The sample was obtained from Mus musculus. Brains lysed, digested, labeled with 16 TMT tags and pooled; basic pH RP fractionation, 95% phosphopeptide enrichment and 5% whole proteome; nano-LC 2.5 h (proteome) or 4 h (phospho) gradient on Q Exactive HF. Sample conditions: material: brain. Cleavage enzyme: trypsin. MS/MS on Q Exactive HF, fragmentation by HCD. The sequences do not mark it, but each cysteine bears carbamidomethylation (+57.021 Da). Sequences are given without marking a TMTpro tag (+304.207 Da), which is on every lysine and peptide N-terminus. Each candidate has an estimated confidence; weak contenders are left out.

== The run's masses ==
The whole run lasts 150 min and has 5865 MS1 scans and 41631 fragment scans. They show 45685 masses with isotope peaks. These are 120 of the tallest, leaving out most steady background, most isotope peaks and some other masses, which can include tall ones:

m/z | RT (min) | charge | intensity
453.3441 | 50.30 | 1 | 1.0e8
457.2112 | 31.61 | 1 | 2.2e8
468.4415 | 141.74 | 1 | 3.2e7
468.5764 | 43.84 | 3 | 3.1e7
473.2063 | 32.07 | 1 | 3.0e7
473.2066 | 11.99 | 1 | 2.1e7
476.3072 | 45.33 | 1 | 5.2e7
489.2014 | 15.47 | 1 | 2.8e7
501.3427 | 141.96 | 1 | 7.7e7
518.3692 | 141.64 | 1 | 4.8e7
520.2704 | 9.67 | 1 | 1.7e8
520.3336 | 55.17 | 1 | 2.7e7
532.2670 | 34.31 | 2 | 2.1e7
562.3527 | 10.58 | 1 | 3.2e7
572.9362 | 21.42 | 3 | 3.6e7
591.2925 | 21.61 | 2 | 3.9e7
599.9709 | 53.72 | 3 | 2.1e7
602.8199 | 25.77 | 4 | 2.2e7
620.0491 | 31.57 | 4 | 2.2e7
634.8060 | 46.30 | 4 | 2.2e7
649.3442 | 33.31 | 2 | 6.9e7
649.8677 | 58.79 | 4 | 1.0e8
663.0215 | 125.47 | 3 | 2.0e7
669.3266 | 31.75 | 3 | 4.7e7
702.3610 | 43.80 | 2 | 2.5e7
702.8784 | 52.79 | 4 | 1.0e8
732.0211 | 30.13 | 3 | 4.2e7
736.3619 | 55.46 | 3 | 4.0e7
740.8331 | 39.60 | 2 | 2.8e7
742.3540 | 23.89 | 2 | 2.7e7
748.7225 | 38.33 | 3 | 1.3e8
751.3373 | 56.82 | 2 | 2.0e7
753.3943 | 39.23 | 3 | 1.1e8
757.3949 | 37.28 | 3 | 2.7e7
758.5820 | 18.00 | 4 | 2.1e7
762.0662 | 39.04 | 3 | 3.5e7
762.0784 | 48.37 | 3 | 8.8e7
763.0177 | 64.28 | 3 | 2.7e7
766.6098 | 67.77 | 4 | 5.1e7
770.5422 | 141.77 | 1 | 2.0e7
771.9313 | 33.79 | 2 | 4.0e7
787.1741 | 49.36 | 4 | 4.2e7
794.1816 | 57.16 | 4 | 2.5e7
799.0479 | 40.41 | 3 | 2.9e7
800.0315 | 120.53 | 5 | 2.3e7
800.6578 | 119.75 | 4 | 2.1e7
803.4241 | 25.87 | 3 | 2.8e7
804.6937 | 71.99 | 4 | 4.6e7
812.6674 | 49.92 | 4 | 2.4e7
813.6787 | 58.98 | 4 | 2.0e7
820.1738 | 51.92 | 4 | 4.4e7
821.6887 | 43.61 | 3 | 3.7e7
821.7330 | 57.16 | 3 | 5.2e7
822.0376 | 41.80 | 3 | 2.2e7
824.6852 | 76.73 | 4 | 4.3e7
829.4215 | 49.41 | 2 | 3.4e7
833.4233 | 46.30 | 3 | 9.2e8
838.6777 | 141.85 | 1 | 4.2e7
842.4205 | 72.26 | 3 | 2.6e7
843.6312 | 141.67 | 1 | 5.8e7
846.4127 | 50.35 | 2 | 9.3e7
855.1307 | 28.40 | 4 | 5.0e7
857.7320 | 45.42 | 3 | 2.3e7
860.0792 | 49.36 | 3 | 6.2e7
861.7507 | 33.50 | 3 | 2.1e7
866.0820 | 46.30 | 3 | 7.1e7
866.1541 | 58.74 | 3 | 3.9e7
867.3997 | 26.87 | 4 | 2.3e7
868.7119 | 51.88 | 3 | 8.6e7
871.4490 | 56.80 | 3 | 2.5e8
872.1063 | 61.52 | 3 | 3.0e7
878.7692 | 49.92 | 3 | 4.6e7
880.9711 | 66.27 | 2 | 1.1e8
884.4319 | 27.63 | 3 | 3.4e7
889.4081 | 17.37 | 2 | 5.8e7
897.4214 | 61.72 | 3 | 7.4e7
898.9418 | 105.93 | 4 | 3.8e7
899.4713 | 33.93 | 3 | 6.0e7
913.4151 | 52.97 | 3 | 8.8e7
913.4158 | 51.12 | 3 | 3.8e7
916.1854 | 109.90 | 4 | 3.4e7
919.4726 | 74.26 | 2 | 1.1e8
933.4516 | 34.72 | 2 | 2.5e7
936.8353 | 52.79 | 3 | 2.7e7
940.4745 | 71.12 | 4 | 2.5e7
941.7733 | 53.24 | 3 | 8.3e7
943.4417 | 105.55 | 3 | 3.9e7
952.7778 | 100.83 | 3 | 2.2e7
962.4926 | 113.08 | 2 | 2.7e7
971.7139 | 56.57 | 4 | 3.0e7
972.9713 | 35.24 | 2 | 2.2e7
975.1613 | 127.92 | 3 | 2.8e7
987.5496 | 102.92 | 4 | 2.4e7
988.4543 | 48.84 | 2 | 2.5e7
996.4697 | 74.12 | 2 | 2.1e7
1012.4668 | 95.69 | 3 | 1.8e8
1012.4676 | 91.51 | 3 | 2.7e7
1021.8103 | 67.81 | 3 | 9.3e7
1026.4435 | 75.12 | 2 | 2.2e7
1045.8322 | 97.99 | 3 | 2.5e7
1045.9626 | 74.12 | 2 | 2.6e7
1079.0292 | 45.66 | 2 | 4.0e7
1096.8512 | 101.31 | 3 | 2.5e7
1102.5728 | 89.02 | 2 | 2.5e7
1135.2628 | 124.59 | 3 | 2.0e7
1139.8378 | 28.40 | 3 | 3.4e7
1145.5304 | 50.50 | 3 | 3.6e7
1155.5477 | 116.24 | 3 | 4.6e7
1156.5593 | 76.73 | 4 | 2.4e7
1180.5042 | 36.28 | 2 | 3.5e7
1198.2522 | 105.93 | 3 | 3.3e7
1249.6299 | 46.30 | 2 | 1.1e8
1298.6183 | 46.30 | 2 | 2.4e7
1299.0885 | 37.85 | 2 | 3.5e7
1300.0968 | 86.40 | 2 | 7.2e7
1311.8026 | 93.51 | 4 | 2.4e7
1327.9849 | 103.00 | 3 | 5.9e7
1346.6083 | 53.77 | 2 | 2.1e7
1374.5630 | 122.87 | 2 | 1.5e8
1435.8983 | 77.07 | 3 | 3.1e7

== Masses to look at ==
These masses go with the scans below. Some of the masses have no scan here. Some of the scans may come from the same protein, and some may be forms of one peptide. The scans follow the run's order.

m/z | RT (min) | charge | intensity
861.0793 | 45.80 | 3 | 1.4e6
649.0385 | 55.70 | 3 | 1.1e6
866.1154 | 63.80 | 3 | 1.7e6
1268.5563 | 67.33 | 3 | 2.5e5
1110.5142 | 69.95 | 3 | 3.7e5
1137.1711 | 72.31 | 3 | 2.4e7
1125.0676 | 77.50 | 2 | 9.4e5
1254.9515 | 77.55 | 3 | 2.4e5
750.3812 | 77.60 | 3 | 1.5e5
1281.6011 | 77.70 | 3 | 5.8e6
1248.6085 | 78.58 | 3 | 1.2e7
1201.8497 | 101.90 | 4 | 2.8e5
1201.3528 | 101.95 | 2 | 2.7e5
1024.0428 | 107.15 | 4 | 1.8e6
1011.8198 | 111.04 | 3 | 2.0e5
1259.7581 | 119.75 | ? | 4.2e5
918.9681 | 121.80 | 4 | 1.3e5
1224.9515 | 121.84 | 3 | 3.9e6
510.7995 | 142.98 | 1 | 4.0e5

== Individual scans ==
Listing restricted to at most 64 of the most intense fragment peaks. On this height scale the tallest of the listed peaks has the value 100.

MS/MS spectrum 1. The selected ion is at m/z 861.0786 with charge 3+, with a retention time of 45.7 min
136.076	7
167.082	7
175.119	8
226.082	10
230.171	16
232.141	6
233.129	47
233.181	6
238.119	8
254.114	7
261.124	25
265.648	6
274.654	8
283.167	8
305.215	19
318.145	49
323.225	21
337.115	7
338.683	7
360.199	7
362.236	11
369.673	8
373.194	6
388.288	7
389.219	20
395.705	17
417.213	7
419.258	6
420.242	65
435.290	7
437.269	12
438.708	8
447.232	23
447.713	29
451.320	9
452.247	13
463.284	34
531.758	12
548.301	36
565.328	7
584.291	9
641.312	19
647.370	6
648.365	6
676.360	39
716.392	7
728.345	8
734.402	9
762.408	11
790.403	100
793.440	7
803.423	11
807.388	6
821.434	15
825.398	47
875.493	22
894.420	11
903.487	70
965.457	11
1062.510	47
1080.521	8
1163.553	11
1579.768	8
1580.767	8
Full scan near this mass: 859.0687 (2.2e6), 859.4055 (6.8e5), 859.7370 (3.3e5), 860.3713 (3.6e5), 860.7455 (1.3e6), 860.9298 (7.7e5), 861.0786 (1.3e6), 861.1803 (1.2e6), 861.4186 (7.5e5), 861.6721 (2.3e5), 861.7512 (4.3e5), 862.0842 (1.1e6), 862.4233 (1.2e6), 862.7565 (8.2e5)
Candidate: DQQNLPYGVTPAS(+79.97)PSGHSQGR with an M+1 precursor - firm, 99%
Protein: Serine/threonine-protein kinase MARK2 (Mark2, Q05512)
Ions assigned:
136.076	7	Imm-Y
167.082	7	?
175.119	8	y1
226.082	10	?
230.171	16	?
232.141	6	y2
233.129	47	int. PY-28
233.181	6	?
238.119	8	?
254.114	7	?
261.124	25	int. PY
265.648	6	?
274.654	8	?
283.167	8	?
305.215	19	intact tag
318.145	49	int. PYG
323.225	21	?
337.115	7	?
338.683	7	?
360.199	7	y3
362.236	11	?
369.673	8	?
373.194	6	?
388.288	7	?
389.219	20	?
395.705	17	?
417.213	7	int. PYGV
419.258	6	?
420.242	65	b1
435.290	7	?
437.269	12	?
438.708	8	?
447.232	23	y4
447.713	29	y9-98^2
451.320	9	?
452.247	13	?
463.284	34	?
531.758	12	y11-98^2
548.301	36	b2
565.328	7	?
584.291	9	y5
641.312	19	y6
647.370	6	?
648.365	6	a3
676.360	39	b3
716.392	7	?
728.345	8	y7
734.402	9	?
762.408	11	a4
790.403	100	b4
793.440	7	?
803.423	11	?
807.388	6	y8-18
821.434	15	?
825.398	47	y8
875.493	22	a5
894.420	11	y9-98
903.487	70	b5
965.457	11	y10-98
1062.510	47	y11-98
1080.521	8	?
1163.553	11	y12-98
1579.768	8	y16-98
1580.767	8	y16-98 isotope

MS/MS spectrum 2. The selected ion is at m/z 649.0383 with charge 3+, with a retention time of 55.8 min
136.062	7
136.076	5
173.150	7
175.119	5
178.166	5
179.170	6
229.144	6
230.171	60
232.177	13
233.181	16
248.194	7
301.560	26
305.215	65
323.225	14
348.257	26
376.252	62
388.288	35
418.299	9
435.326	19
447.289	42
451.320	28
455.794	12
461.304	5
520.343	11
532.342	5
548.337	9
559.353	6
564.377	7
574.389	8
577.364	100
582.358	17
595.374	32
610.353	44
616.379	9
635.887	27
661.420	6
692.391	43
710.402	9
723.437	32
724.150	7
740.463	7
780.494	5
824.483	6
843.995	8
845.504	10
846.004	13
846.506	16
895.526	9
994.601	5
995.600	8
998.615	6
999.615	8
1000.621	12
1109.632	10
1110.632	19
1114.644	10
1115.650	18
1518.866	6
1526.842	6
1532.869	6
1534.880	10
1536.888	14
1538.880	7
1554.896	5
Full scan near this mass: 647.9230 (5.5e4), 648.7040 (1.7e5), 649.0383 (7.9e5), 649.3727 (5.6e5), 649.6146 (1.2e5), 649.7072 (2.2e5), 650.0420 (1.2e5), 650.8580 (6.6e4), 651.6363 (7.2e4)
Candidate: AAYLKDGS(+79.97)K - firm, 99%
Protein: Neural cell adhesion molecule 2 (Ncam2, O35136)
Ions assigned:
136.062	7	?
136.076	5	Imm-Y
173.150	7	?
175.119	5	?
178.166	5	?
179.170	6	?
229.144	6	?
230.171	60	?
232.177	13	?
233.181	16	?
248.194	7	?
301.560	26	?
305.215	65	intact tag
323.225	14	?
348.257	26	a1
376.252	62	b1
388.288	35	?
418.299	9	?
435.326	19	?
447.289	42	b2
451.320	28	y1
455.794	12	?
461.304	5	?
520.343	11	y2-98
532.342	5	?
548.337	9	int. KD
559.353	6	?
564.377	7	?
574.389	8	?
577.364	100	y3-98
582.358	17	a3
595.374	32	?
610.353	44	b3
616.379	9	precursor-98^3
635.887	27	b6^2
661.420	6	int. LKD
692.391	43	y4-98
710.402	9	?
723.437	32	b4
724.150	7	?
740.463	7	?
780.494	5	int. AYLK
824.483	6	int. YLKD
843.995	8	?
845.504	10	?
846.004	13	?
846.506	16	?
895.526	9	?
994.601	5	?
995.600	8	?
998.615	6	?
999.615	8	?
1000.621	12	?
1109.632	10	?
1110.632	19	?
1114.644	10	?
1115.650	18	?
1518.866	6	?
1526.842	6	?
1532.869	6	?
1534.880	10	?
1536.888	14	?
1538.880	7	?
1554.896	5	?

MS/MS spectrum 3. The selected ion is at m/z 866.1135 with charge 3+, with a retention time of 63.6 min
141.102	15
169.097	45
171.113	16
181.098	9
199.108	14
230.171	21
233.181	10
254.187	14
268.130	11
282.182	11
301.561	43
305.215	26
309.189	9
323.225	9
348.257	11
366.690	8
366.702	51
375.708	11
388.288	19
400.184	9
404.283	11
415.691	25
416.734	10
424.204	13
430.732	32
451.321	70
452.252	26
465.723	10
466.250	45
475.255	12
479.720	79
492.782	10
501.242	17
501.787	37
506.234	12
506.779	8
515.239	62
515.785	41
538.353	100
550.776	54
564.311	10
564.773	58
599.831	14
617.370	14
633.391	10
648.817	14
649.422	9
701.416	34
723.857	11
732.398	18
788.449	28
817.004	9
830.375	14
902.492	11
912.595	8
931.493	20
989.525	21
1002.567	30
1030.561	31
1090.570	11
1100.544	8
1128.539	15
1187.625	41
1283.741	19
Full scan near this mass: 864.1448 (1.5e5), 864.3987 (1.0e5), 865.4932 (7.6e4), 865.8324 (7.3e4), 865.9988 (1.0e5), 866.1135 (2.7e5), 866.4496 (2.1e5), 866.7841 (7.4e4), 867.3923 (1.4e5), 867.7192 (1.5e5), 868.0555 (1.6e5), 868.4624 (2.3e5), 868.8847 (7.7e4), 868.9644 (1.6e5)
Candidate: RS(+79.97)SDQAVPAIPTSNSYSK - tentative, 55%; RSS(+79.97)DQAVPAIPTSNSYSK - tentative, 45%
Positional isomers that this scan does not fully resolve.
Protein: Serine/threonine-protein kinase MARK2 (Mark2, Q05512)
Ions assigned (best match):
141.102	15	int. PA-28
169.097	45	int. PA
171.113	16	int. AV
181.098	9	int. PT-18
199.108	14	int. PT
230.171	21	?
233.181	10	?
254.187	14	?
268.130	11	?
282.182	11	int. PAI
301.561	43	?
305.215	26	intact tag
309.189	9	b3-98^2
323.225	9	?
348.257	11	?
366.690	8	?
366.702	51	b4-98^2
375.708	11	?
388.288	19	?
400.184	9	int. PTSN
404.283	11	?
415.691	25	b4^2
416.734	10	?
424.204	13	?
430.732	32	b5-98^2
451.321	70	y1
452.252	26	?
465.723	10	?
466.250	45	b6-98^2
475.255	12	?
479.720	79	b5^2
492.782	10	?
501.242	17	?
501.787	37	?
506.234	12	b6-18^2
506.779	8	?
515.239	62	b6^2
515.785	41	b7-98^2
538.353	100	y2
550.776	54	?
564.311	10	b8-98^2
564.773	58	b7^2
599.831	14	b9-98^2
617.370	14	b3-98
633.391	10	?
648.817	14	b9^2
649.422	9	?
701.416	34	y3
723.857	11	?
732.398	18	b4-98
788.449	28	y4
817.004	9	?
830.375	14	b4
902.492	11	y5
912.595	8	?
931.493	20	b6-98
989.525	21	y6
1002.567	30	?
1030.561	31	b7-98
1090.570	11	y7
1100.544	8	a7
1128.539	15	b7
1187.625	41	y8
1283.741	19	?

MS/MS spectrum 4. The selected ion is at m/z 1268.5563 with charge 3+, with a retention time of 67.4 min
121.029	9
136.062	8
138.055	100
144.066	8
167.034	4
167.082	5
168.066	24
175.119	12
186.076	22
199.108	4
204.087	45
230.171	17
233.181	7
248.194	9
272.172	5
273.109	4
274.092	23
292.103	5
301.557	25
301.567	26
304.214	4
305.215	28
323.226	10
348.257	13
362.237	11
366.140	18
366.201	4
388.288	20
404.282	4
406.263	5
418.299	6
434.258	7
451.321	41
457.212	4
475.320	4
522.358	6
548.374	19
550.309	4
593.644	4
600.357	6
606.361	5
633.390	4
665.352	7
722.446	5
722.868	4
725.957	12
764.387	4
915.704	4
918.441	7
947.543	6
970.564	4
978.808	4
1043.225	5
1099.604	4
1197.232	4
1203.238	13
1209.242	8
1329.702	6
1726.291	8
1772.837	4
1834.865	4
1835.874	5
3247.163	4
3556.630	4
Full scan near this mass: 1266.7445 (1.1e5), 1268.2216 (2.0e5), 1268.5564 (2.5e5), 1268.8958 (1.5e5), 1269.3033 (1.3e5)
Candidate: GLMAGGRPEGQYS(+79.97)EDEDT(+79.97)DTEEYREAK with an M+2 precursor - fair, 65%; GLMAGGRPEGQY(+79.97)SEDEDT(+79.97)DTEEYREAK with an M+2 precursor - speculative, 20%
Positional isomers that this scan does not fully resolve.
Protein: Chaperone Ric-8A (Ric8a, Q3TIR3)
Ions assigned (best match):
121.029	9	?
136.062	8	?
138.055	100	?
144.066	8	?
167.034	4	?
167.082	5	?
168.066	24	?
175.119	12	?
186.076	22	?
199.108	4	?
204.087	45	?
230.171	17	?
233.181	7	?
248.194	9	?
272.172	5	?
273.109	4	?
274.092	23	?
292.103	5	?
301.557	25	?
301.567	26	?
304.214	4	?
305.215	28	intact tag
323.226	10	?
348.257	13	?
362.237	11	b1
366.140	18	?
366.201	4	?
388.288	20	?
404.282	4	?
406.263	5	?
418.299	6	?
434.258	7	?
451.321	41	y1
457.212	4	?
475.320	4	b2
522.358	6	y2
548.374	19	?
550.309	4	y6^2
593.644	4	?
600.357	6	?
606.361	5	b3
633.390	4	y3-18
665.352	7	y8^2
722.446	5	?
722.868	4	y9^2
725.957	12	?
764.387	4	y10-98^2
915.704	4	?
918.441	7	?
947.543	6	b7
970.564	4	y5
978.808	4	?
1043.225	5	?
1099.604	4	y6
1197.232	4	?
1203.238	13	?
1209.242	8	?
1329.702	6	y8
1726.291	8	?
1772.837	4	?
1834.865	4	b15-98
1835.874	5	b15-98 isotope
3247.163	4	?
3556.630	4	?

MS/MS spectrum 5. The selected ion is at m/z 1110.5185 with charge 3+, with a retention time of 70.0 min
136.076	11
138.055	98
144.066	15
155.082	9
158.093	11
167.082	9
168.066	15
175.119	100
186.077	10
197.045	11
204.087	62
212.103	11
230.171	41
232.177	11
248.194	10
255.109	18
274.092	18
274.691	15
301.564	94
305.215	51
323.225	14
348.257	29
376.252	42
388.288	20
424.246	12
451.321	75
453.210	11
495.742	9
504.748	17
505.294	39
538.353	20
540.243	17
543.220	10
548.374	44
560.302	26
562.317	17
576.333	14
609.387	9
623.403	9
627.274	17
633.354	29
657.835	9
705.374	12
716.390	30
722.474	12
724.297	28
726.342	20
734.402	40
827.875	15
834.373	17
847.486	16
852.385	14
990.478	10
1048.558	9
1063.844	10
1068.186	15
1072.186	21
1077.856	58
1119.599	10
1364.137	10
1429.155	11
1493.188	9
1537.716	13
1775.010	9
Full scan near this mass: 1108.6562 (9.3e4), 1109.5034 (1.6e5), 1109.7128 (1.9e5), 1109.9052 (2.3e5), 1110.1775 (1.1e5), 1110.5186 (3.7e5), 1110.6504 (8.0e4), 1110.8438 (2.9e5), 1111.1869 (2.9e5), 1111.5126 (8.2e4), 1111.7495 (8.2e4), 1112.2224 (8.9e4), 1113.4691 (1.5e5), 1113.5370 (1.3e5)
Candidate: AEGATLSNATGAVESTSQAGDRGS(+79.97)VSSYDR with an M+1 precursor - good, 95%
Protein: Protein kinase C and casein kinase substrate in neurons protein 1 (Pacsin1, Q61644)
Ions assigned:
136.076	11	Imm-Y
138.055	98	?
144.066	15	?
155.082	9	?
158.093	11	y1-17
167.082	9	?
168.066	15	?
175.119	100	y1
186.077	10	?
197.045	11	?
204.087	62	?
212.103	11	?
230.171	41	?
232.177	11	?
248.194	10	?
255.109	18	?
274.092	18	?
274.691	15	?
301.564	94	?
305.215	51	intact tag
323.225	14	?
348.257	29	a1
376.252	42	b1
388.288	20	?
424.246	12	?
451.321	75	?
453.210	11	y3
495.742	9	?
504.748	17	y9-98^2
505.294	39	b2
538.353	20	?
540.243	17	y4
543.220	10	?
548.374	44	?
560.302	26	?
562.317	17	b3
576.333	14	?
609.387	9	?
623.403	9	?
627.274	17	y5
633.354	29	b4
657.835	9	?
705.374	12	?
716.390	30	b5-18
722.474	12	?
724.297	28	?
726.342	20	y6
734.402	40	b5
827.875	15	y16-98^2
834.373	17	?
847.486	16	b6
852.385	14	y8-98
990.478	10	?
1048.558	9	b8
1063.844	10	?
1068.186	15	?
1072.186	21	?
1077.856	58	?
1119.599	10	b9
1364.137	10	?
1429.155	11	?
1493.188	9	?
1537.716	13	?
1775.010	9	?

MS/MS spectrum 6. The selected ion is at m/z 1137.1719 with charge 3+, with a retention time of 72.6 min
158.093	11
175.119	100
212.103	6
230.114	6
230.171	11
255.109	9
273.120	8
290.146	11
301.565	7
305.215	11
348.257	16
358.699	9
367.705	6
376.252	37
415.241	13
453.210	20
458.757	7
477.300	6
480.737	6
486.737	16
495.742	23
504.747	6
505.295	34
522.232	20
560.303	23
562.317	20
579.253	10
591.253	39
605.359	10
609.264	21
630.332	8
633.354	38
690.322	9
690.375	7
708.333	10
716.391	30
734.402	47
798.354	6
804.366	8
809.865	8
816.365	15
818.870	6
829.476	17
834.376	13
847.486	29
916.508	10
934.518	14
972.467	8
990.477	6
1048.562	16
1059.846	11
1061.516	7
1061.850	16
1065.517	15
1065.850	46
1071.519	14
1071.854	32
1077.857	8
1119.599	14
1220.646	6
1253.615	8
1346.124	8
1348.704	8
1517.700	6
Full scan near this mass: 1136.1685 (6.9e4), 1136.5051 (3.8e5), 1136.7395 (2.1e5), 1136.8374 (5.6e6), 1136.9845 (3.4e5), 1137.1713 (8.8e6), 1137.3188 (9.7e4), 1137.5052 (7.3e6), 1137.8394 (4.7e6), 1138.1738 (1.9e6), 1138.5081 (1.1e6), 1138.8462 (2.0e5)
Candidate: AEGATLSNATGAVESTS(+79.97)QAGDRGSVSS(+79.97)YDR with an M+1 precursor - tentative, 45%; AEGATLSNATGAVES(+79.97)TSQAGDRGSVSS(+79.97)YDR with an M+1 precursor - speculative, 30%; AEGATLSNATGAVEST(+79.97)SQAGDRGSVSS(+79.97)YDR with an M+1 precursor - speculative, 15%
Positional isomers that this scan does not fully resolve.
Protein: Protein kinase C and casein kinase substrate in neurons protein 1 (Pacsin1, Q61644)
Ions assigned (best match):
158.093	11	y1-17
175.119	100	y1
212.103	6	int. GAT-18
230.114	6	int. GAT
230.171	11	?
255.109	9	?
273.120	8	y2-17
290.146	11	y2
301.565	7	?
305.215	11	intact tag
348.257	16	a1
358.699	9	?
367.705	6	?
376.252	37	b1
415.241	13	?
453.210	20	y3
458.757	7	?
477.300	6	a2
480.737	6	?
486.737	16	?
495.742	23	?
504.747	6	y9-98^2
505.295	34	b2
522.232	20	y4-98
560.303	23	?
562.317	20	b3
579.253	10	?
591.253	39	?
605.359	10	a4
609.264	21	y5-98
630.332	8	?
633.354	38	b4
690.322	9	y13-98^2
690.375	7	?
708.333	10	y6-98
716.391	30	b5-18
734.402	47	b5
798.354	6	?
804.366	8	?
809.865	8	?
816.365	15	?
818.870	6	?
829.476	17	b6-18
834.376	13	?
847.486	29	b6
916.508	10	b7-18
934.518	14	b7
972.467	8	?
990.477	6	?
1048.562	16	b8
1059.846	11	?
1061.516	7	?
1061.850	16	?
1065.517	15	?
1065.850	46	?
1071.519	14	?
1071.854	32	?
1077.857	8	?
1119.599	14	b9
1220.646	6	b10
1253.615	8	?
1346.124	8	?
1348.704	8	b12
1517.700	6	?

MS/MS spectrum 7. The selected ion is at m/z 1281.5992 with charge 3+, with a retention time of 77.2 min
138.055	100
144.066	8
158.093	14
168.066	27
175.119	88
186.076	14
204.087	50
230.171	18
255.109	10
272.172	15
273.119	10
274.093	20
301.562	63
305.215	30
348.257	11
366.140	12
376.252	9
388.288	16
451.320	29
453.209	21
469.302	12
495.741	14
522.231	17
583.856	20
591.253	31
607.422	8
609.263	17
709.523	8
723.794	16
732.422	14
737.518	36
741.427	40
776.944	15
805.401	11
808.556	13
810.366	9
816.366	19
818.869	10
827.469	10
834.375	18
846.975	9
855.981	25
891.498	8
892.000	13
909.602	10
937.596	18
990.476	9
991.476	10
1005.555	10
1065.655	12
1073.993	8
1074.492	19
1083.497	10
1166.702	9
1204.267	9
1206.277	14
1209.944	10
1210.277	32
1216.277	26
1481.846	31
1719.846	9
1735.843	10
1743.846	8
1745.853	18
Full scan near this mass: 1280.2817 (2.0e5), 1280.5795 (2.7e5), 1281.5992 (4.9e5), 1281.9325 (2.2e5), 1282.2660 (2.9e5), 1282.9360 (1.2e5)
Candidate: KAEGATLS(+79.97)NATGAVESTSQAGDRGSVSS(+79.97)YDR with an M+2 precursor - speculative, 20%; KAEGATLSNATGAVES(+79.97)TSQAGDRGSVSS(+79.97)YDR with an M+2 precursor - speculative, 15%; KAEGATLSNATGAVESTS(+79.97)QAGDRGSVSS(+79.97)YDR with an M+2 precursor - speculative, 15%; KAEGATLSNAT(+79.97)GAVESTSQAGDRGSVSS(+79.97)YDR with an M+2 precursor - speculative, 10%
Positional isomers that this scan does not fully resolve.
Protein: Protein kinase C and casein kinase substrate in neurons protein 1 (Pacsin1, Q61644), if the peptide is right
Ions assigned (best match):
138.055	100	?
144.066	8	?
158.093	14	y1-17
168.066	27	?
175.119	88	y1
186.076	14	?
204.087	50	?
230.171	18	?
255.109	10	?
272.172	15	?
273.119	10	y2-17
274.093	20	?
301.562	63	?
305.215	30	intact tag
348.257	11	?
366.140	12	?
376.252	9	?
388.288	16	?
451.320	29	?
453.209	21	y3
469.302	12	b3^2
495.741	14	?
522.231	17	y4-98
583.856	20	b6^2
591.253	31	?
607.422	8	?
609.263	17	y5-98
709.523	8	a1
723.794	16	?
732.422	14	?
737.518	36	b1
741.427	40	?
776.944	15	?
805.401	11	?
808.556	13	b2
810.366	9	?
816.366	19	?
818.869	10	?
827.469	10	?
834.375	18	?
846.975	9	?
855.981	25	?
891.498	8	?
892.000	13	?
909.602	10	a3
937.596	18	b3
990.476	9	?
991.476	10	?
1005.555	10	?
1065.655	12	b5
1073.993	8	?
1074.492	19	?
1083.497	10	?
1166.702	9	b6
1204.267	9	?
1206.277	14	?
1209.944	10	?
1210.277	32	?
1216.277	26	?
1481.846	31	?
1719.846	9	?
1735.843	10	?
1743.846	8	?
1745.853	18	?

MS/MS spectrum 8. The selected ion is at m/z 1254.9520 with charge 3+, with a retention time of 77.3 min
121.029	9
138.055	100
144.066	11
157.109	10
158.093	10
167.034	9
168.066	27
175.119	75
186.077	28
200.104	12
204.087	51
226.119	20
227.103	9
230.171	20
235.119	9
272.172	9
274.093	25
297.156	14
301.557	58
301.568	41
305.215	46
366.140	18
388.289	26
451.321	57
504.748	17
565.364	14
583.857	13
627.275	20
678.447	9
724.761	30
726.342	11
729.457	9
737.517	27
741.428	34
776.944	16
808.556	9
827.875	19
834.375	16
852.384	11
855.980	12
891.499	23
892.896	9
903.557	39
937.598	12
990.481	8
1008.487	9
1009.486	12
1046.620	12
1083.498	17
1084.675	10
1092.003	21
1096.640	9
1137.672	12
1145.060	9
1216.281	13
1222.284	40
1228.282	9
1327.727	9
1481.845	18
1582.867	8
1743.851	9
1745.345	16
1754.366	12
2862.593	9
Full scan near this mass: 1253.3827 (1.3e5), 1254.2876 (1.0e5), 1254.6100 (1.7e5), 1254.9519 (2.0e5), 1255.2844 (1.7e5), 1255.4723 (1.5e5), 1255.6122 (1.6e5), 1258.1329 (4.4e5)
Candidate: KAEGATLSNATGAVESTSQAGDRGS(+79.97)VSSYDR with an M+2 precursor - good, 90%
Protein: Protein kinase C and casein kinase substrate in neurons protein 1 (Pacsin1, Q61644)
Ions assigned:
121.029	9	?
138.055	100	?
144.066	11	?
157.109	10	y1-18
158.093	10	y1-17
167.034	9	?
168.066	27	?
175.119	75	y1
186.077	28	?
200.104	12	?
204.087	51	?
226.119	20	?
227.103	9	?
230.171	20	?
235.119	9	?
272.172	9	?
274.093	25	?
297.156	14	?
301.557	58	?
301.568	41	?
305.215	46	intact tag
366.140	18	?
388.289	26	?
451.321	57	?
504.748	17	y9-98^2
565.364	14	?
583.857	13	b6^2
627.275	20	y5
678.447	9	?
724.761	30	?
726.342	11	y6
729.457	9	?
737.517	27	b1
741.428	34	?
776.944	16	?
808.556	9	b2
827.875	19	y16-98^2
834.375	16	?
852.384	11	y8-98
855.980	12	?
891.499	23	?
892.896	9	?
903.557	39	?
937.598	12	b3
990.481	8	?
1008.487	9	y9-98
1009.486	12	y9-98 isotope
1046.620	12	?
1083.498	17	?
1084.675	10	?
1092.003	21	y22-98^2
1096.640	9	?
1137.672	12	?
1145.060	9	?
1216.281	13	?
1222.284	40	?
1228.282	9	?
1327.727	9	?
1481.845	18	?
1582.867	8	?
1743.851	9	?
1745.345	16	?
1754.366	12	?
2862.593	9	?

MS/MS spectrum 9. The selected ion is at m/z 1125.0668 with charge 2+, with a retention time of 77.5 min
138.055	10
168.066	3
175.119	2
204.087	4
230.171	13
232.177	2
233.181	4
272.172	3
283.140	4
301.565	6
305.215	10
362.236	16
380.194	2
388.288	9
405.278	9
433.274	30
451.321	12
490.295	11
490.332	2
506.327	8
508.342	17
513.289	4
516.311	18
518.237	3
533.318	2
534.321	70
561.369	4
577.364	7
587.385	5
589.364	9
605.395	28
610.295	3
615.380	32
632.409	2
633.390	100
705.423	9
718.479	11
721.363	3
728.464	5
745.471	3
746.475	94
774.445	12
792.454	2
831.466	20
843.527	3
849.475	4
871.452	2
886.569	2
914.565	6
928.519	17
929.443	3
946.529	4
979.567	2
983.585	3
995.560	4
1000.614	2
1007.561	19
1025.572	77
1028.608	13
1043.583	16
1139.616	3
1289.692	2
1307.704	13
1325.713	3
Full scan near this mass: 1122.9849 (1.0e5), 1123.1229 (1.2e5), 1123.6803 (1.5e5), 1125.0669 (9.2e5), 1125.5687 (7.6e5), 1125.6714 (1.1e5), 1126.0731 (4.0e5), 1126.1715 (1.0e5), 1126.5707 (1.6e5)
Candidate: GATVLPANPPGS(+79.97)AGS(+79.97)GK - firm, 99%
Protein: Oxysterol-binding protein 1 (Osbp, Q3B7Z2)
Ions assigned:
138.055	10	?
168.066	3	?
175.119	2	?
204.087	4	?
230.171	13	?
232.177	2	?
233.181	4	?
272.172	3	?
283.140	4	int. PAN
301.565	6	?
305.215	10	intact tag
362.236	16	b1
380.194	2	int. PANP
388.288	9	?
405.278	9	a2
433.274	30	b2
451.321	12	y1
490.295	11	?
490.332	2	y2-18
506.327	8	a3
508.342	17	y2
513.289	4	?
516.311	18	b3-18
518.237	3	?
533.318	2	?
534.321	70	b3
561.369	4	?
577.364	7	y3-98
587.385	5	?
589.364	9	?
605.395	28	a4
610.295	3	?
615.380	32	b4-18
632.409	2	?
633.390	100	b4
705.423	9	y5-98
718.479	11	a5
721.363	3	?
728.464	5	b5-18
745.471	3	?
746.475	94	b5
774.445	12	?
792.454	2	?
831.466	20	?
843.527	3	b6
849.475	4	?
871.452	2	?
886.569	2	a7
914.565	6	b7
928.519	17	?
929.443	3	y7-98
946.529	4	?
979.567	2	?
983.585	3	?
995.560	4	?
1000.614	2	a8
1007.561	19	?
1025.572	77	?
1028.608	13	b8
1043.583	16	?
1139.616	3	?
1289.692	2	?
1307.704	13	?
1325.713	3	?

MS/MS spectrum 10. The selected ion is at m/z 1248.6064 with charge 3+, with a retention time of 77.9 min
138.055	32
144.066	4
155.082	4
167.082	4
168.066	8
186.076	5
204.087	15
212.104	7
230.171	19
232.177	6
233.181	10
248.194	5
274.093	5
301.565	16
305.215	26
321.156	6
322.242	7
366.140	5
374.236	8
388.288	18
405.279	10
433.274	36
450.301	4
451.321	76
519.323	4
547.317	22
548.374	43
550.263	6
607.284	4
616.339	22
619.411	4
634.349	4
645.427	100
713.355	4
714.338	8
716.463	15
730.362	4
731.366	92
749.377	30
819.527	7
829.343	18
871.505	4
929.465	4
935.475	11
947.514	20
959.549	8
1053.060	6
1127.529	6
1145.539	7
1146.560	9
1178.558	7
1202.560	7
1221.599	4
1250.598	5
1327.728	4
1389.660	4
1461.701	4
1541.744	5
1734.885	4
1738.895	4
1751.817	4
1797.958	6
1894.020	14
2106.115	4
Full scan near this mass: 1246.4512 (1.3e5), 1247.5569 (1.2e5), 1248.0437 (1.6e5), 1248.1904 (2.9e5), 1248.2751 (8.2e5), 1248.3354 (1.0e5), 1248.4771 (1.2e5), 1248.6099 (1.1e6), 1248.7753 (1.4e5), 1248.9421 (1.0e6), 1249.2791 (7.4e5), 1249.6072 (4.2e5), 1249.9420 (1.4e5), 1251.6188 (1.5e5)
Candidate: QNS(+79.97)DPTSEGPGPSPNPPSWVRPDNEAPPK with an M+1 precursor - speculative, 35%; QNSDPT(+79.97)SEGPGPSPNPPSWVRPDNEAPPK with an M+1 precursor - speculative, 35%; QNSDPTS(+79.97)EGPGPSPNPPSWVRPDNEAPPK with an M+1 precursor - speculative, 20%; QNSDPTSEGPGPS(+79.97)PNPPSWVRPDNEAPPK with an M+1 precursor - speculative, 5%
Positional isomers that this scan does not fully resolve.
Protein: Misshapen-like kinase 1 (Mink1, Q9JM52)
Ions assigned (best match):
138.055	32	?
144.066	4	?
155.082	4	int. GP
167.082	4	?
168.066	8	?
186.076	5	?
204.087	15	?
212.104	7	int. PN
230.171	19	?
232.177	6	?
233.181	10	?
248.194	5	?
274.093	5	?
301.565	16	?
305.215	26	intact tag
321.156	6	?
322.242	7	?
366.140	5	?
374.236	8	?
388.288	18	?
405.279	10	a1
433.274	36	b1
450.301	4	?
451.321	76	y1
519.323	4	a2
547.317	22	b2
548.374	43	y2
550.263	6	int. PGPSPN
607.284	4	?
616.339	22	b3-98
619.411	4	?
634.349	4	?
645.427	100	y3
713.355	4	?
714.338	8	?
716.463	15	y4
730.362	4	?
731.366	92	b4-98
749.377	30	?
819.527	7	?
829.343	18	b4
871.505	4	?
929.465	4	b6-98
935.475	11	?
947.514	20	y14^2
959.549	8	y6
1053.060	6	y16^2
1127.529	6	?
1145.539	7	b8-98
1146.560	9	?
1178.558	7	?
1202.560	7	b9-98
1221.599	4	?
1250.598	5	?
1327.728	4	y9
1389.660	4	?
1461.701	4	?
1541.744	5	?
1734.885	4	?
1738.895	4	?
1751.817	4	b15-98
1797.958	6	?
1894.020	14	y14
2106.115	4	?

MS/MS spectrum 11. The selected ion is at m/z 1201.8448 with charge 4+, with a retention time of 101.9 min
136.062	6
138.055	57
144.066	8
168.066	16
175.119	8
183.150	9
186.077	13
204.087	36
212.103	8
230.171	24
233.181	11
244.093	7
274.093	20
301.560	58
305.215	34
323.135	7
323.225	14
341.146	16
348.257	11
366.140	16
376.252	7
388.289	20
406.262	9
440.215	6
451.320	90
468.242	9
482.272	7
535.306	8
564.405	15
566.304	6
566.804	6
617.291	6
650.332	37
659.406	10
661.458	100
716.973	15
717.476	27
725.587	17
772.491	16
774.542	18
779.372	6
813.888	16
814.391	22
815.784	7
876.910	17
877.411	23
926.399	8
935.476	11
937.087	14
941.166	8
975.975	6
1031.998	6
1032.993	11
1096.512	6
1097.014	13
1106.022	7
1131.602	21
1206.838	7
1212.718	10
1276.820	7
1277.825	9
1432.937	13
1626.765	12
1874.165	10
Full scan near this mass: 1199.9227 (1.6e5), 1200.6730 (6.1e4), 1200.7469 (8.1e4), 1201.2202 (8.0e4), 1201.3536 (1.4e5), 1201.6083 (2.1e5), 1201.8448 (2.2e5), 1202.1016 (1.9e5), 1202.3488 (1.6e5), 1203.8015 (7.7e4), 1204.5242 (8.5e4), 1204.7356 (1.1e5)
Candidate: TEDERIT(+79.97)NHEDGS(+79.97)PVNEPNETTPLTEPEKLPLK with an M+2 precursor - tentative, 50%; TEDERIT(+79.97)NHEDGSPVNEPNETT(+79.97)PLTEPEKLPLK with an M+2 precursor - speculative, 30%; TEDERIT(+79.97)NHEDGSPVNEPNET(+79.97)TPLTEPEKLPLK with an M+2 precursor - speculative, 5%
Positional isomers that this scan does not fully resolve.
Protein: Neural cell adhesion molecule 2 (Ncam2, O35136)
Ions assigned (best match):
136.062	6	?
138.055	57	?
144.066	8	?
168.066	16	?
175.119	8	?
183.150	9	?
186.077	13	?
204.087	36	?
212.103	8	?
230.171	24	?
233.181	11	?
244.093	7	?
274.093	20	?
301.560	58	?
305.215	34	intact tag
323.135	7	int. NEP-18
323.225	14	?
341.146	16	int. NEP
348.257	11	?
366.140	16	?
376.252	7	?
388.289	20	?
406.262	9	b1
440.215	6	int. PVNE
451.320	90	y1
468.242	9	b5^2
482.272	7	?
535.306	8	b2
564.405	15	y2
566.304	6	b7-98^2
566.804	6	b7-98^2 isotope
617.291	6	?
650.332	37	b3
659.406	10	int. PEK
661.458	100	y3
716.973	15	y7^2
717.476	27	y7^2 isotope
725.587	17	?
772.491	16	y8-18^2
774.542	18	y4
779.372	6	b4
813.888	16	b11-98^2
814.391	22	b11-98^2 isotope
815.784	7	?
876.910	17	?
877.411	23	?
926.399	8	?
935.476	11	b5
937.087	14	y11^2
941.166	8	?
975.975	6	?
1031.998	6	?
1032.993	11	?
1096.512	6	?
1097.014	13	?
1106.022	7	?
1131.602	21	b7-98
1206.838	7	y5
1212.718	10	?
1276.820	7	?
1277.825	9	?
1432.937	13	y7
1626.765	12	b11-98
1874.165	10	?

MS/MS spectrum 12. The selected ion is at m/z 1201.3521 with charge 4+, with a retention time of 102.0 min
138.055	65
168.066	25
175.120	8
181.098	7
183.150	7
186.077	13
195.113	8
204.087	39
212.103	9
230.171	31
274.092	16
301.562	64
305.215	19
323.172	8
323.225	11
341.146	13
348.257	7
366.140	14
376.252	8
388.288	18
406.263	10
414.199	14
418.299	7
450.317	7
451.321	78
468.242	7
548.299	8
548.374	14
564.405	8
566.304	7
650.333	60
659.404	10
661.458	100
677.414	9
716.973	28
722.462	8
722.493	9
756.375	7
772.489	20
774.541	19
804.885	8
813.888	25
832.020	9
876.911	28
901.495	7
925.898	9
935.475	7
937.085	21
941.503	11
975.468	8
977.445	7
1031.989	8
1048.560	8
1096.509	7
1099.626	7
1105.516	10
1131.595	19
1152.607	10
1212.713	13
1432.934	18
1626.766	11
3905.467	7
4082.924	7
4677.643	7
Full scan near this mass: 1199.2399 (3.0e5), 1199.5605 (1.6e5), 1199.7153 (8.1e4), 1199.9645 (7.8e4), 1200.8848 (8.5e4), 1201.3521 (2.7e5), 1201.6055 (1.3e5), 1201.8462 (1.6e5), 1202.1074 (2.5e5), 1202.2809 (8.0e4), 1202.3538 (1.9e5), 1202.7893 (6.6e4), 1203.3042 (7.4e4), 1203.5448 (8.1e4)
Candidate: TEDERIT(+79.97)NHEDGS(+79.97)PVNEPNETTPLTEPEKLPLK - fair, 70%; TEDERIT(+79.97)NHEDGSPVNEPNETT(+79.97)PLTEPEKLPLK - speculative, 20%
Positional isomers that this scan does not fully resolve.
Protein: Neural cell adhesion molecule 2 (Ncam2, O35136)
Ions assigned (best match):
138.055	65	?
168.066	25	?
175.120	8	?
181.098	7	?
183.150	7	?
186.077	13	?
195.113	8	?
204.087	39	?
212.103	9	int. PN
230.171	31	?
274.092	16	?
301.562	64	?
305.215	19	intact tag
323.172	8	?
323.225	11	?
341.146	13	int. NEP
348.257	7	?
366.140	14	?
376.252	8	?
388.288	18	?
406.263	10	b1
414.199	14	?
418.299	7	?
450.317	7	?
451.321	78	y1
468.242	7	b5^2
548.299	8	?
548.374	14	?
564.405	8	y2
566.304	7	b7-98^2
650.333	60	b3
659.404	10	int. PEK
661.458	100	y3
677.414	9	?
716.973	28	y7^2
722.462	8	?
722.493	9	?
756.375	7	b10-98^2
772.489	20	y8-18^2
774.541	19	y4
804.885	8	?
813.888	25	b11-98^2
832.020	9	y9^2
876.911	28	?
901.495	7	?
925.898	9	b13-98^2
935.475	7	b5
937.085	21	y11^2
941.503	11	?
975.468	8	?
977.445	7	?
1031.989	8	?
1048.560	8	b6
1096.509	7	?
1099.626	7	?
1105.516	10	?
1131.595	19	b7-98
1152.607	10	?
1212.713	13	?
1432.934	18	y7
1626.766	11	b11-98
3905.467	7	?
4082.924	7	?
4677.643	7	?

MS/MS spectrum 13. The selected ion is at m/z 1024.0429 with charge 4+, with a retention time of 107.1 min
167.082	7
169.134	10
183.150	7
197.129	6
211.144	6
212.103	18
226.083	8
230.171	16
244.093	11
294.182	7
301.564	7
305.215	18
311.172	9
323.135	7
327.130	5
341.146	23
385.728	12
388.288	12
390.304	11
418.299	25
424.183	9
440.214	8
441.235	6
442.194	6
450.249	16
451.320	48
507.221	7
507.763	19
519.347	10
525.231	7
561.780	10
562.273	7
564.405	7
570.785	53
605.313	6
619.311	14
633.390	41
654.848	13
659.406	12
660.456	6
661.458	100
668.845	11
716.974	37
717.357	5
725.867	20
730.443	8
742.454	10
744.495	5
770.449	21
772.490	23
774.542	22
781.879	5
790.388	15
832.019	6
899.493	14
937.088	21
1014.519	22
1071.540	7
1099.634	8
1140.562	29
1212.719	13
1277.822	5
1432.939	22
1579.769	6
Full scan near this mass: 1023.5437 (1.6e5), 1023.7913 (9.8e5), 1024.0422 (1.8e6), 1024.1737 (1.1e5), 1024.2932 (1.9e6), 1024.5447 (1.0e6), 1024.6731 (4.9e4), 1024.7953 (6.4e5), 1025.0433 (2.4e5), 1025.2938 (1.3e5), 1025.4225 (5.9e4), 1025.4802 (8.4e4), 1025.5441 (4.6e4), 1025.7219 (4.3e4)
Candidate: ITNHEDGS(+79.97)PVNEPNETTPLTEPEKLPLK with an M+1 precursor - firm, 99%
Protein: Neural cell adhesion molecule 2 (Ncam2, O35136)
Ions assigned:
167.082	7	?
169.134	10	int. PV-28
183.150	7	int. PL-28
197.129	6	int. PV
211.144	6	int. PL
212.103	18	int. PN
226.083	8	int. NE-18
230.171	16	?
244.093	11	int. NE
294.182	7	?
301.564	7	?
305.215	18	intact tag
311.172	9	int. PVN
323.135	7	int. NEP-18
327.130	5	?
341.146	23	int. NEP
385.728	12	b4^2
388.288	12	?
390.304	11	a1
418.299	25	b1
424.183	9	?
440.214	8	int. PVNE
441.235	6	int. PLTE
442.194	6	int. PNET
450.249	16	b5^2
451.320	48	y1
507.221	7	?
507.763	19	b6^2
519.347	10	b2
525.231	7	?
561.780	10	?
562.273	7	?
564.405	7	y2
570.785	53	b8-98^2
605.313	6	?
619.311	14	b9-98^2
633.390	41	b3
654.848	13	?
659.406	12	int. PEK
660.456	6	?
661.458	100	y3
668.845	11	b10-98^2
716.974	37	y7^2
717.357	5	?
725.867	20	b11-98^2
730.443	8	?
742.454	10	a4
744.495	5	?
770.449	21	b4
772.490	23	y8-18^2
774.542	22	y4
781.879	5	?
790.388	15	b12-98^2
832.019	6	y9^2
899.493	14	b5
937.088	21	y11^2
1014.519	22	b6
1071.540	7	b7
1099.634	8	?
1140.562	29	b8-98
1212.719	13	?
1277.822	5	?
1432.939	22	y7
1579.769	6	b12-98

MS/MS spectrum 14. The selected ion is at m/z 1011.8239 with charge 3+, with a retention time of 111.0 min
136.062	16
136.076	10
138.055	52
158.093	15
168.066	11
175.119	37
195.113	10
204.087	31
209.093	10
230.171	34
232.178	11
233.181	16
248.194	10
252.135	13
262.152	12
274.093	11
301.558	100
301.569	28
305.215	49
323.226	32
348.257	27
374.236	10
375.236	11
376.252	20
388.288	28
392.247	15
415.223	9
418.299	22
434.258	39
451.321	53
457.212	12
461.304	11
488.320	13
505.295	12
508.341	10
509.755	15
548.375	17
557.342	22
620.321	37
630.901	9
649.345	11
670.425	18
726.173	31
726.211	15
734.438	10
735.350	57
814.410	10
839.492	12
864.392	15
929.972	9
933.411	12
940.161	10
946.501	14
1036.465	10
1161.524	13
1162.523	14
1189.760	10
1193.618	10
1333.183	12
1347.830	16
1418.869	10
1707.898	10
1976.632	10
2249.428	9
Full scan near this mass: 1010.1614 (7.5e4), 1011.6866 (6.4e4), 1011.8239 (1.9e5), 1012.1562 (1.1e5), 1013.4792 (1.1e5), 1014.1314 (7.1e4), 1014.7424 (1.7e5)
Candidate: EADDES(+79.97)LDEQASASKLS(+79.97)LLSR with an M+1 precursor - firm, 98%
Protein: Cdc42 effector protein 4 (Cdc42ep4, Q9JM96)
Ions assigned:
136.062	16	?
136.076	10	?
138.055	52	?
158.093	15	y1-17
168.066	11	?
175.119	37	y1
195.113	10	?
204.087	31	?
209.093	10	?
230.171	34	?
232.178	11	?
233.181	16	?
248.194	10	?
252.135	13	?
262.152	12	y2
274.093	11	?
301.558	100	?
301.569	28	?
305.215	49	intact tag
323.226	32	?
348.257	27	?
374.236	10	?
375.236	11	y3
376.252	20	?
388.288	28	?
392.247	15	?
415.223	9	?
418.299	22	?
434.258	39	b1
451.321	53	?
457.212	12	?
461.304	11	?
488.320	13	y4
505.295	12	b2
508.341	10	?
509.755	15	?
548.375	17	?
557.342	22	y5-98
620.321	37	b3
630.901	9	y9-98^2
649.345	11	?
670.425	18	y6-98
726.173	31	?
726.211	15	?
734.438	10	?
735.350	57	b4
814.410	10	?
839.492	12	?
864.392	15	b5
929.972	9	?
933.411	12	b6-98
940.161	10	?
946.501	14	?
1036.465	10	?
1161.524	13	b8-98
1162.523	14	b8-98 isotope
1189.760	10	y8-98
1193.618	10	?
1333.183	12	?
1347.830	16	y10-98
1418.869	10	y11-98
1707.898	10	?
1976.632	10	?
2249.428	9	?

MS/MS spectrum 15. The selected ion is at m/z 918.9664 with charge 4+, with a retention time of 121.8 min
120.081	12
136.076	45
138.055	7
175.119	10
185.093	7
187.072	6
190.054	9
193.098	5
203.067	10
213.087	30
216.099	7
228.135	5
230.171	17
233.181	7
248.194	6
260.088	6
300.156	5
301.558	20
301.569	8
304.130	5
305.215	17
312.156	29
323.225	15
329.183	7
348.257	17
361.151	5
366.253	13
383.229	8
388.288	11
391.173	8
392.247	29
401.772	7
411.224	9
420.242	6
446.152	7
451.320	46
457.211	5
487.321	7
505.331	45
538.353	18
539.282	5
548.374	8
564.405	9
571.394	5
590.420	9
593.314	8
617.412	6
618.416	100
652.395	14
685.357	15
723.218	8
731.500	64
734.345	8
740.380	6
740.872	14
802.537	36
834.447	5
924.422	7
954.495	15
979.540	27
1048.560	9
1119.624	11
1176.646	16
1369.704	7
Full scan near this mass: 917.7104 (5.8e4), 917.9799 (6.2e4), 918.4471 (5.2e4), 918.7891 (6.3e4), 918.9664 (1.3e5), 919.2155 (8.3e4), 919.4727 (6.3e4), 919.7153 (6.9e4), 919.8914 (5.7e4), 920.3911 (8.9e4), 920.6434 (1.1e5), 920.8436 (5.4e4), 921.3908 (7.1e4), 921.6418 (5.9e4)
Candidate: SLLLADSN(+0.98)GYTNLPDVVQPS(+79.97)HSPTENSK - good, 85%
Protein: Misshapen-like kinase 1 (Mink1, Q9JM52)
Ions assigned:
120.081	12	?
136.076	45	Imm-Y
138.055	7	?
175.119	10	?
185.093	7	int. SP
187.072	6	int. AD
190.054	9	?
193.098	5	?
203.067	10	int. DS
213.087	30	int. PD
216.099	7	int. TN
228.135	5	int. NL
230.171	17	?
233.181	7	?
248.194	6	?
260.088	6	int. SN(+0.98)G
300.156	5	int. LAD
301.558	20	?
301.569	8	?
304.130	5	?
305.215	17	intact tag
312.156	29	int. PDV
323.225	15	?
329.183	7	int. TNL
348.257	17	?
361.151	5	?
366.253	13	?
383.229	8	?
388.288	11	?
391.173	8	?
392.247	29	b1
401.772	7	?
411.224	9	int. PDVV
420.242	6	?
446.152	7	?
451.320	46	y1
457.211	5	?
487.321	7	b2-18
505.331	45	b2
538.353	18	y2
539.282	5	int. PDVVQ
548.374	8	?
564.405	9	?
571.394	5	?
590.420	9	a3
593.314	8	y8-18^2
617.412	6	?
618.416	100	b3
652.395	14	y3
685.357	15	y10-98^2
723.218	8	?
731.500	64	b4
734.345	8	y10^2
740.380	6	?
740.872	14	?
802.537	36	b5
834.447	5	?
924.422	7	?
954.495	15	y15-98^2
979.540	27	y6
1048.560	9	y7-18
1119.624	11	b8
1176.646	16	b9
1369.704	7	y10-98

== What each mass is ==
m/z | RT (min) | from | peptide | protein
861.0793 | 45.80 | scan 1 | DQQNLPYGVTPAS(+79.97)PSGHSQGR with an M+1 precursor | Mark2
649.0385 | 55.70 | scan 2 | AAYLKDGS(+79.97)K | Ncam2
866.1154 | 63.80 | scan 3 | RS(+79.97)SDQAVPAIPTSNSYSK (site uncertain) | Mark2
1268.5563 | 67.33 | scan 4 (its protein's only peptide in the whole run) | GLMAGGRPEGQYS(+79.97)EDEDT(+79.97)DTEEYREAK with an M+2 precursor (site uncertain) | Ric8a (rests on one peptide)
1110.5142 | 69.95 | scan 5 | AEGATLSNATGAVESTSQAGDRGS(+79.97)VSSYDR with an M+1 precursor | Pacsin1
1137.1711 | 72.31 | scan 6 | AEGATLSNATGAVESTS(+79.97)QAGDRGSVSS(+79.97)YDR with an M+1 precursor (site uncertain) | Pacsin1
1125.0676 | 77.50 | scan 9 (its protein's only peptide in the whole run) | GATVLPANPPGS(+79.97)AGS(+79.97)GK | Osbp (rests on one peptide)
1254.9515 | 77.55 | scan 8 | KAEGATLSNATGAVESTSQAGDRGS(+79.97)VSSYDR with an M+2 precursor | Pacsin1
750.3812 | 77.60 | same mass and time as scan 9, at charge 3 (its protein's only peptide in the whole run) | GATVLPANPPGS(+79.97)AGS(+79.97)GK | Osbp (rests on one peptide)
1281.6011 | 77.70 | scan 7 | KAEGATLS(+79.97)NATGAVESTSQAGDRGSVSS(+79.97)YDR with an M+2 precursor (only a guess) | Pacsin1, if the peptide is right
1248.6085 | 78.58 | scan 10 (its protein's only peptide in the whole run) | QNS(+79.97)DPTSEGPGPSPNPPSWVRPDNEAPPK with an M+1 precursor (site uncertain) | Mink1 (rests on one peptide)
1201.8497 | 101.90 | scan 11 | TEDERIT(+79.97)NHEDGS(+79.97)PVNEPNETTPLTEPEKLPLK with an M+2 precursor (site uncertain) | Ncam2
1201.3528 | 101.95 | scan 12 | TEDERIT(+79.97)NHEDGS(+79.97)PVNEPNETTPLTEPEKLPLK (site uncertain) | Ncam2
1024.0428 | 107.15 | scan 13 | ITNHEDGS(+79.97)PVNEPNETTPLTEPEKLPLK with an M+1 precursor | Ncam2
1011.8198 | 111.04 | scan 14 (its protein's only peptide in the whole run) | EADDES(+79.97)LDEQASASKLS(+79.97)LLSR with an M+1 precursor | Cdc42ep4 (rests on one peptide)
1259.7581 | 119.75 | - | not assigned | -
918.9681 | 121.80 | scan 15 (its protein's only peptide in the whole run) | SLLLADSN(+0.98)GYTNLPDVVQPS(+79.97)HSPTENSK | Mink1 (rests on one peptide)
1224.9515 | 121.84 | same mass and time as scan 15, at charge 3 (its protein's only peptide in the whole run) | SLLLADSN(+0.98)GYTNLPDVVQPS(+79.97)HSPTENSK | Mink1 (rests on one peptide)
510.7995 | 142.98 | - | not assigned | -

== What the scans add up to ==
- Scans 1 and 3: 2 peptides of Serine/threonine-protein kinase MARK2 (Mark2, Q05512). These scans cover residues 407-424 and 604-624 of its 776 residues.
- Scans 2, 11, 12 and 13: 3 peptides of Neural cell adhesion molecule 2 (Ncam2, O35136). These scans cover residues 758-766 and 774-806 of its 837 residues.
- Scans 5, 6 and 8: 2 peptides of Protein kinase C and casein kinase substrate in neurons protein 1 (Pacsin1, Q61644). These scans cover residues 319-349 of its 441 residues. Scan 7 may belong here too.
- Scans 10 and 15: 2 peptides of Misshapen-like kinase 1 (Mink1, Q9JM52). These scans cover residues 642-670 and 873-900 of its 1308 residues.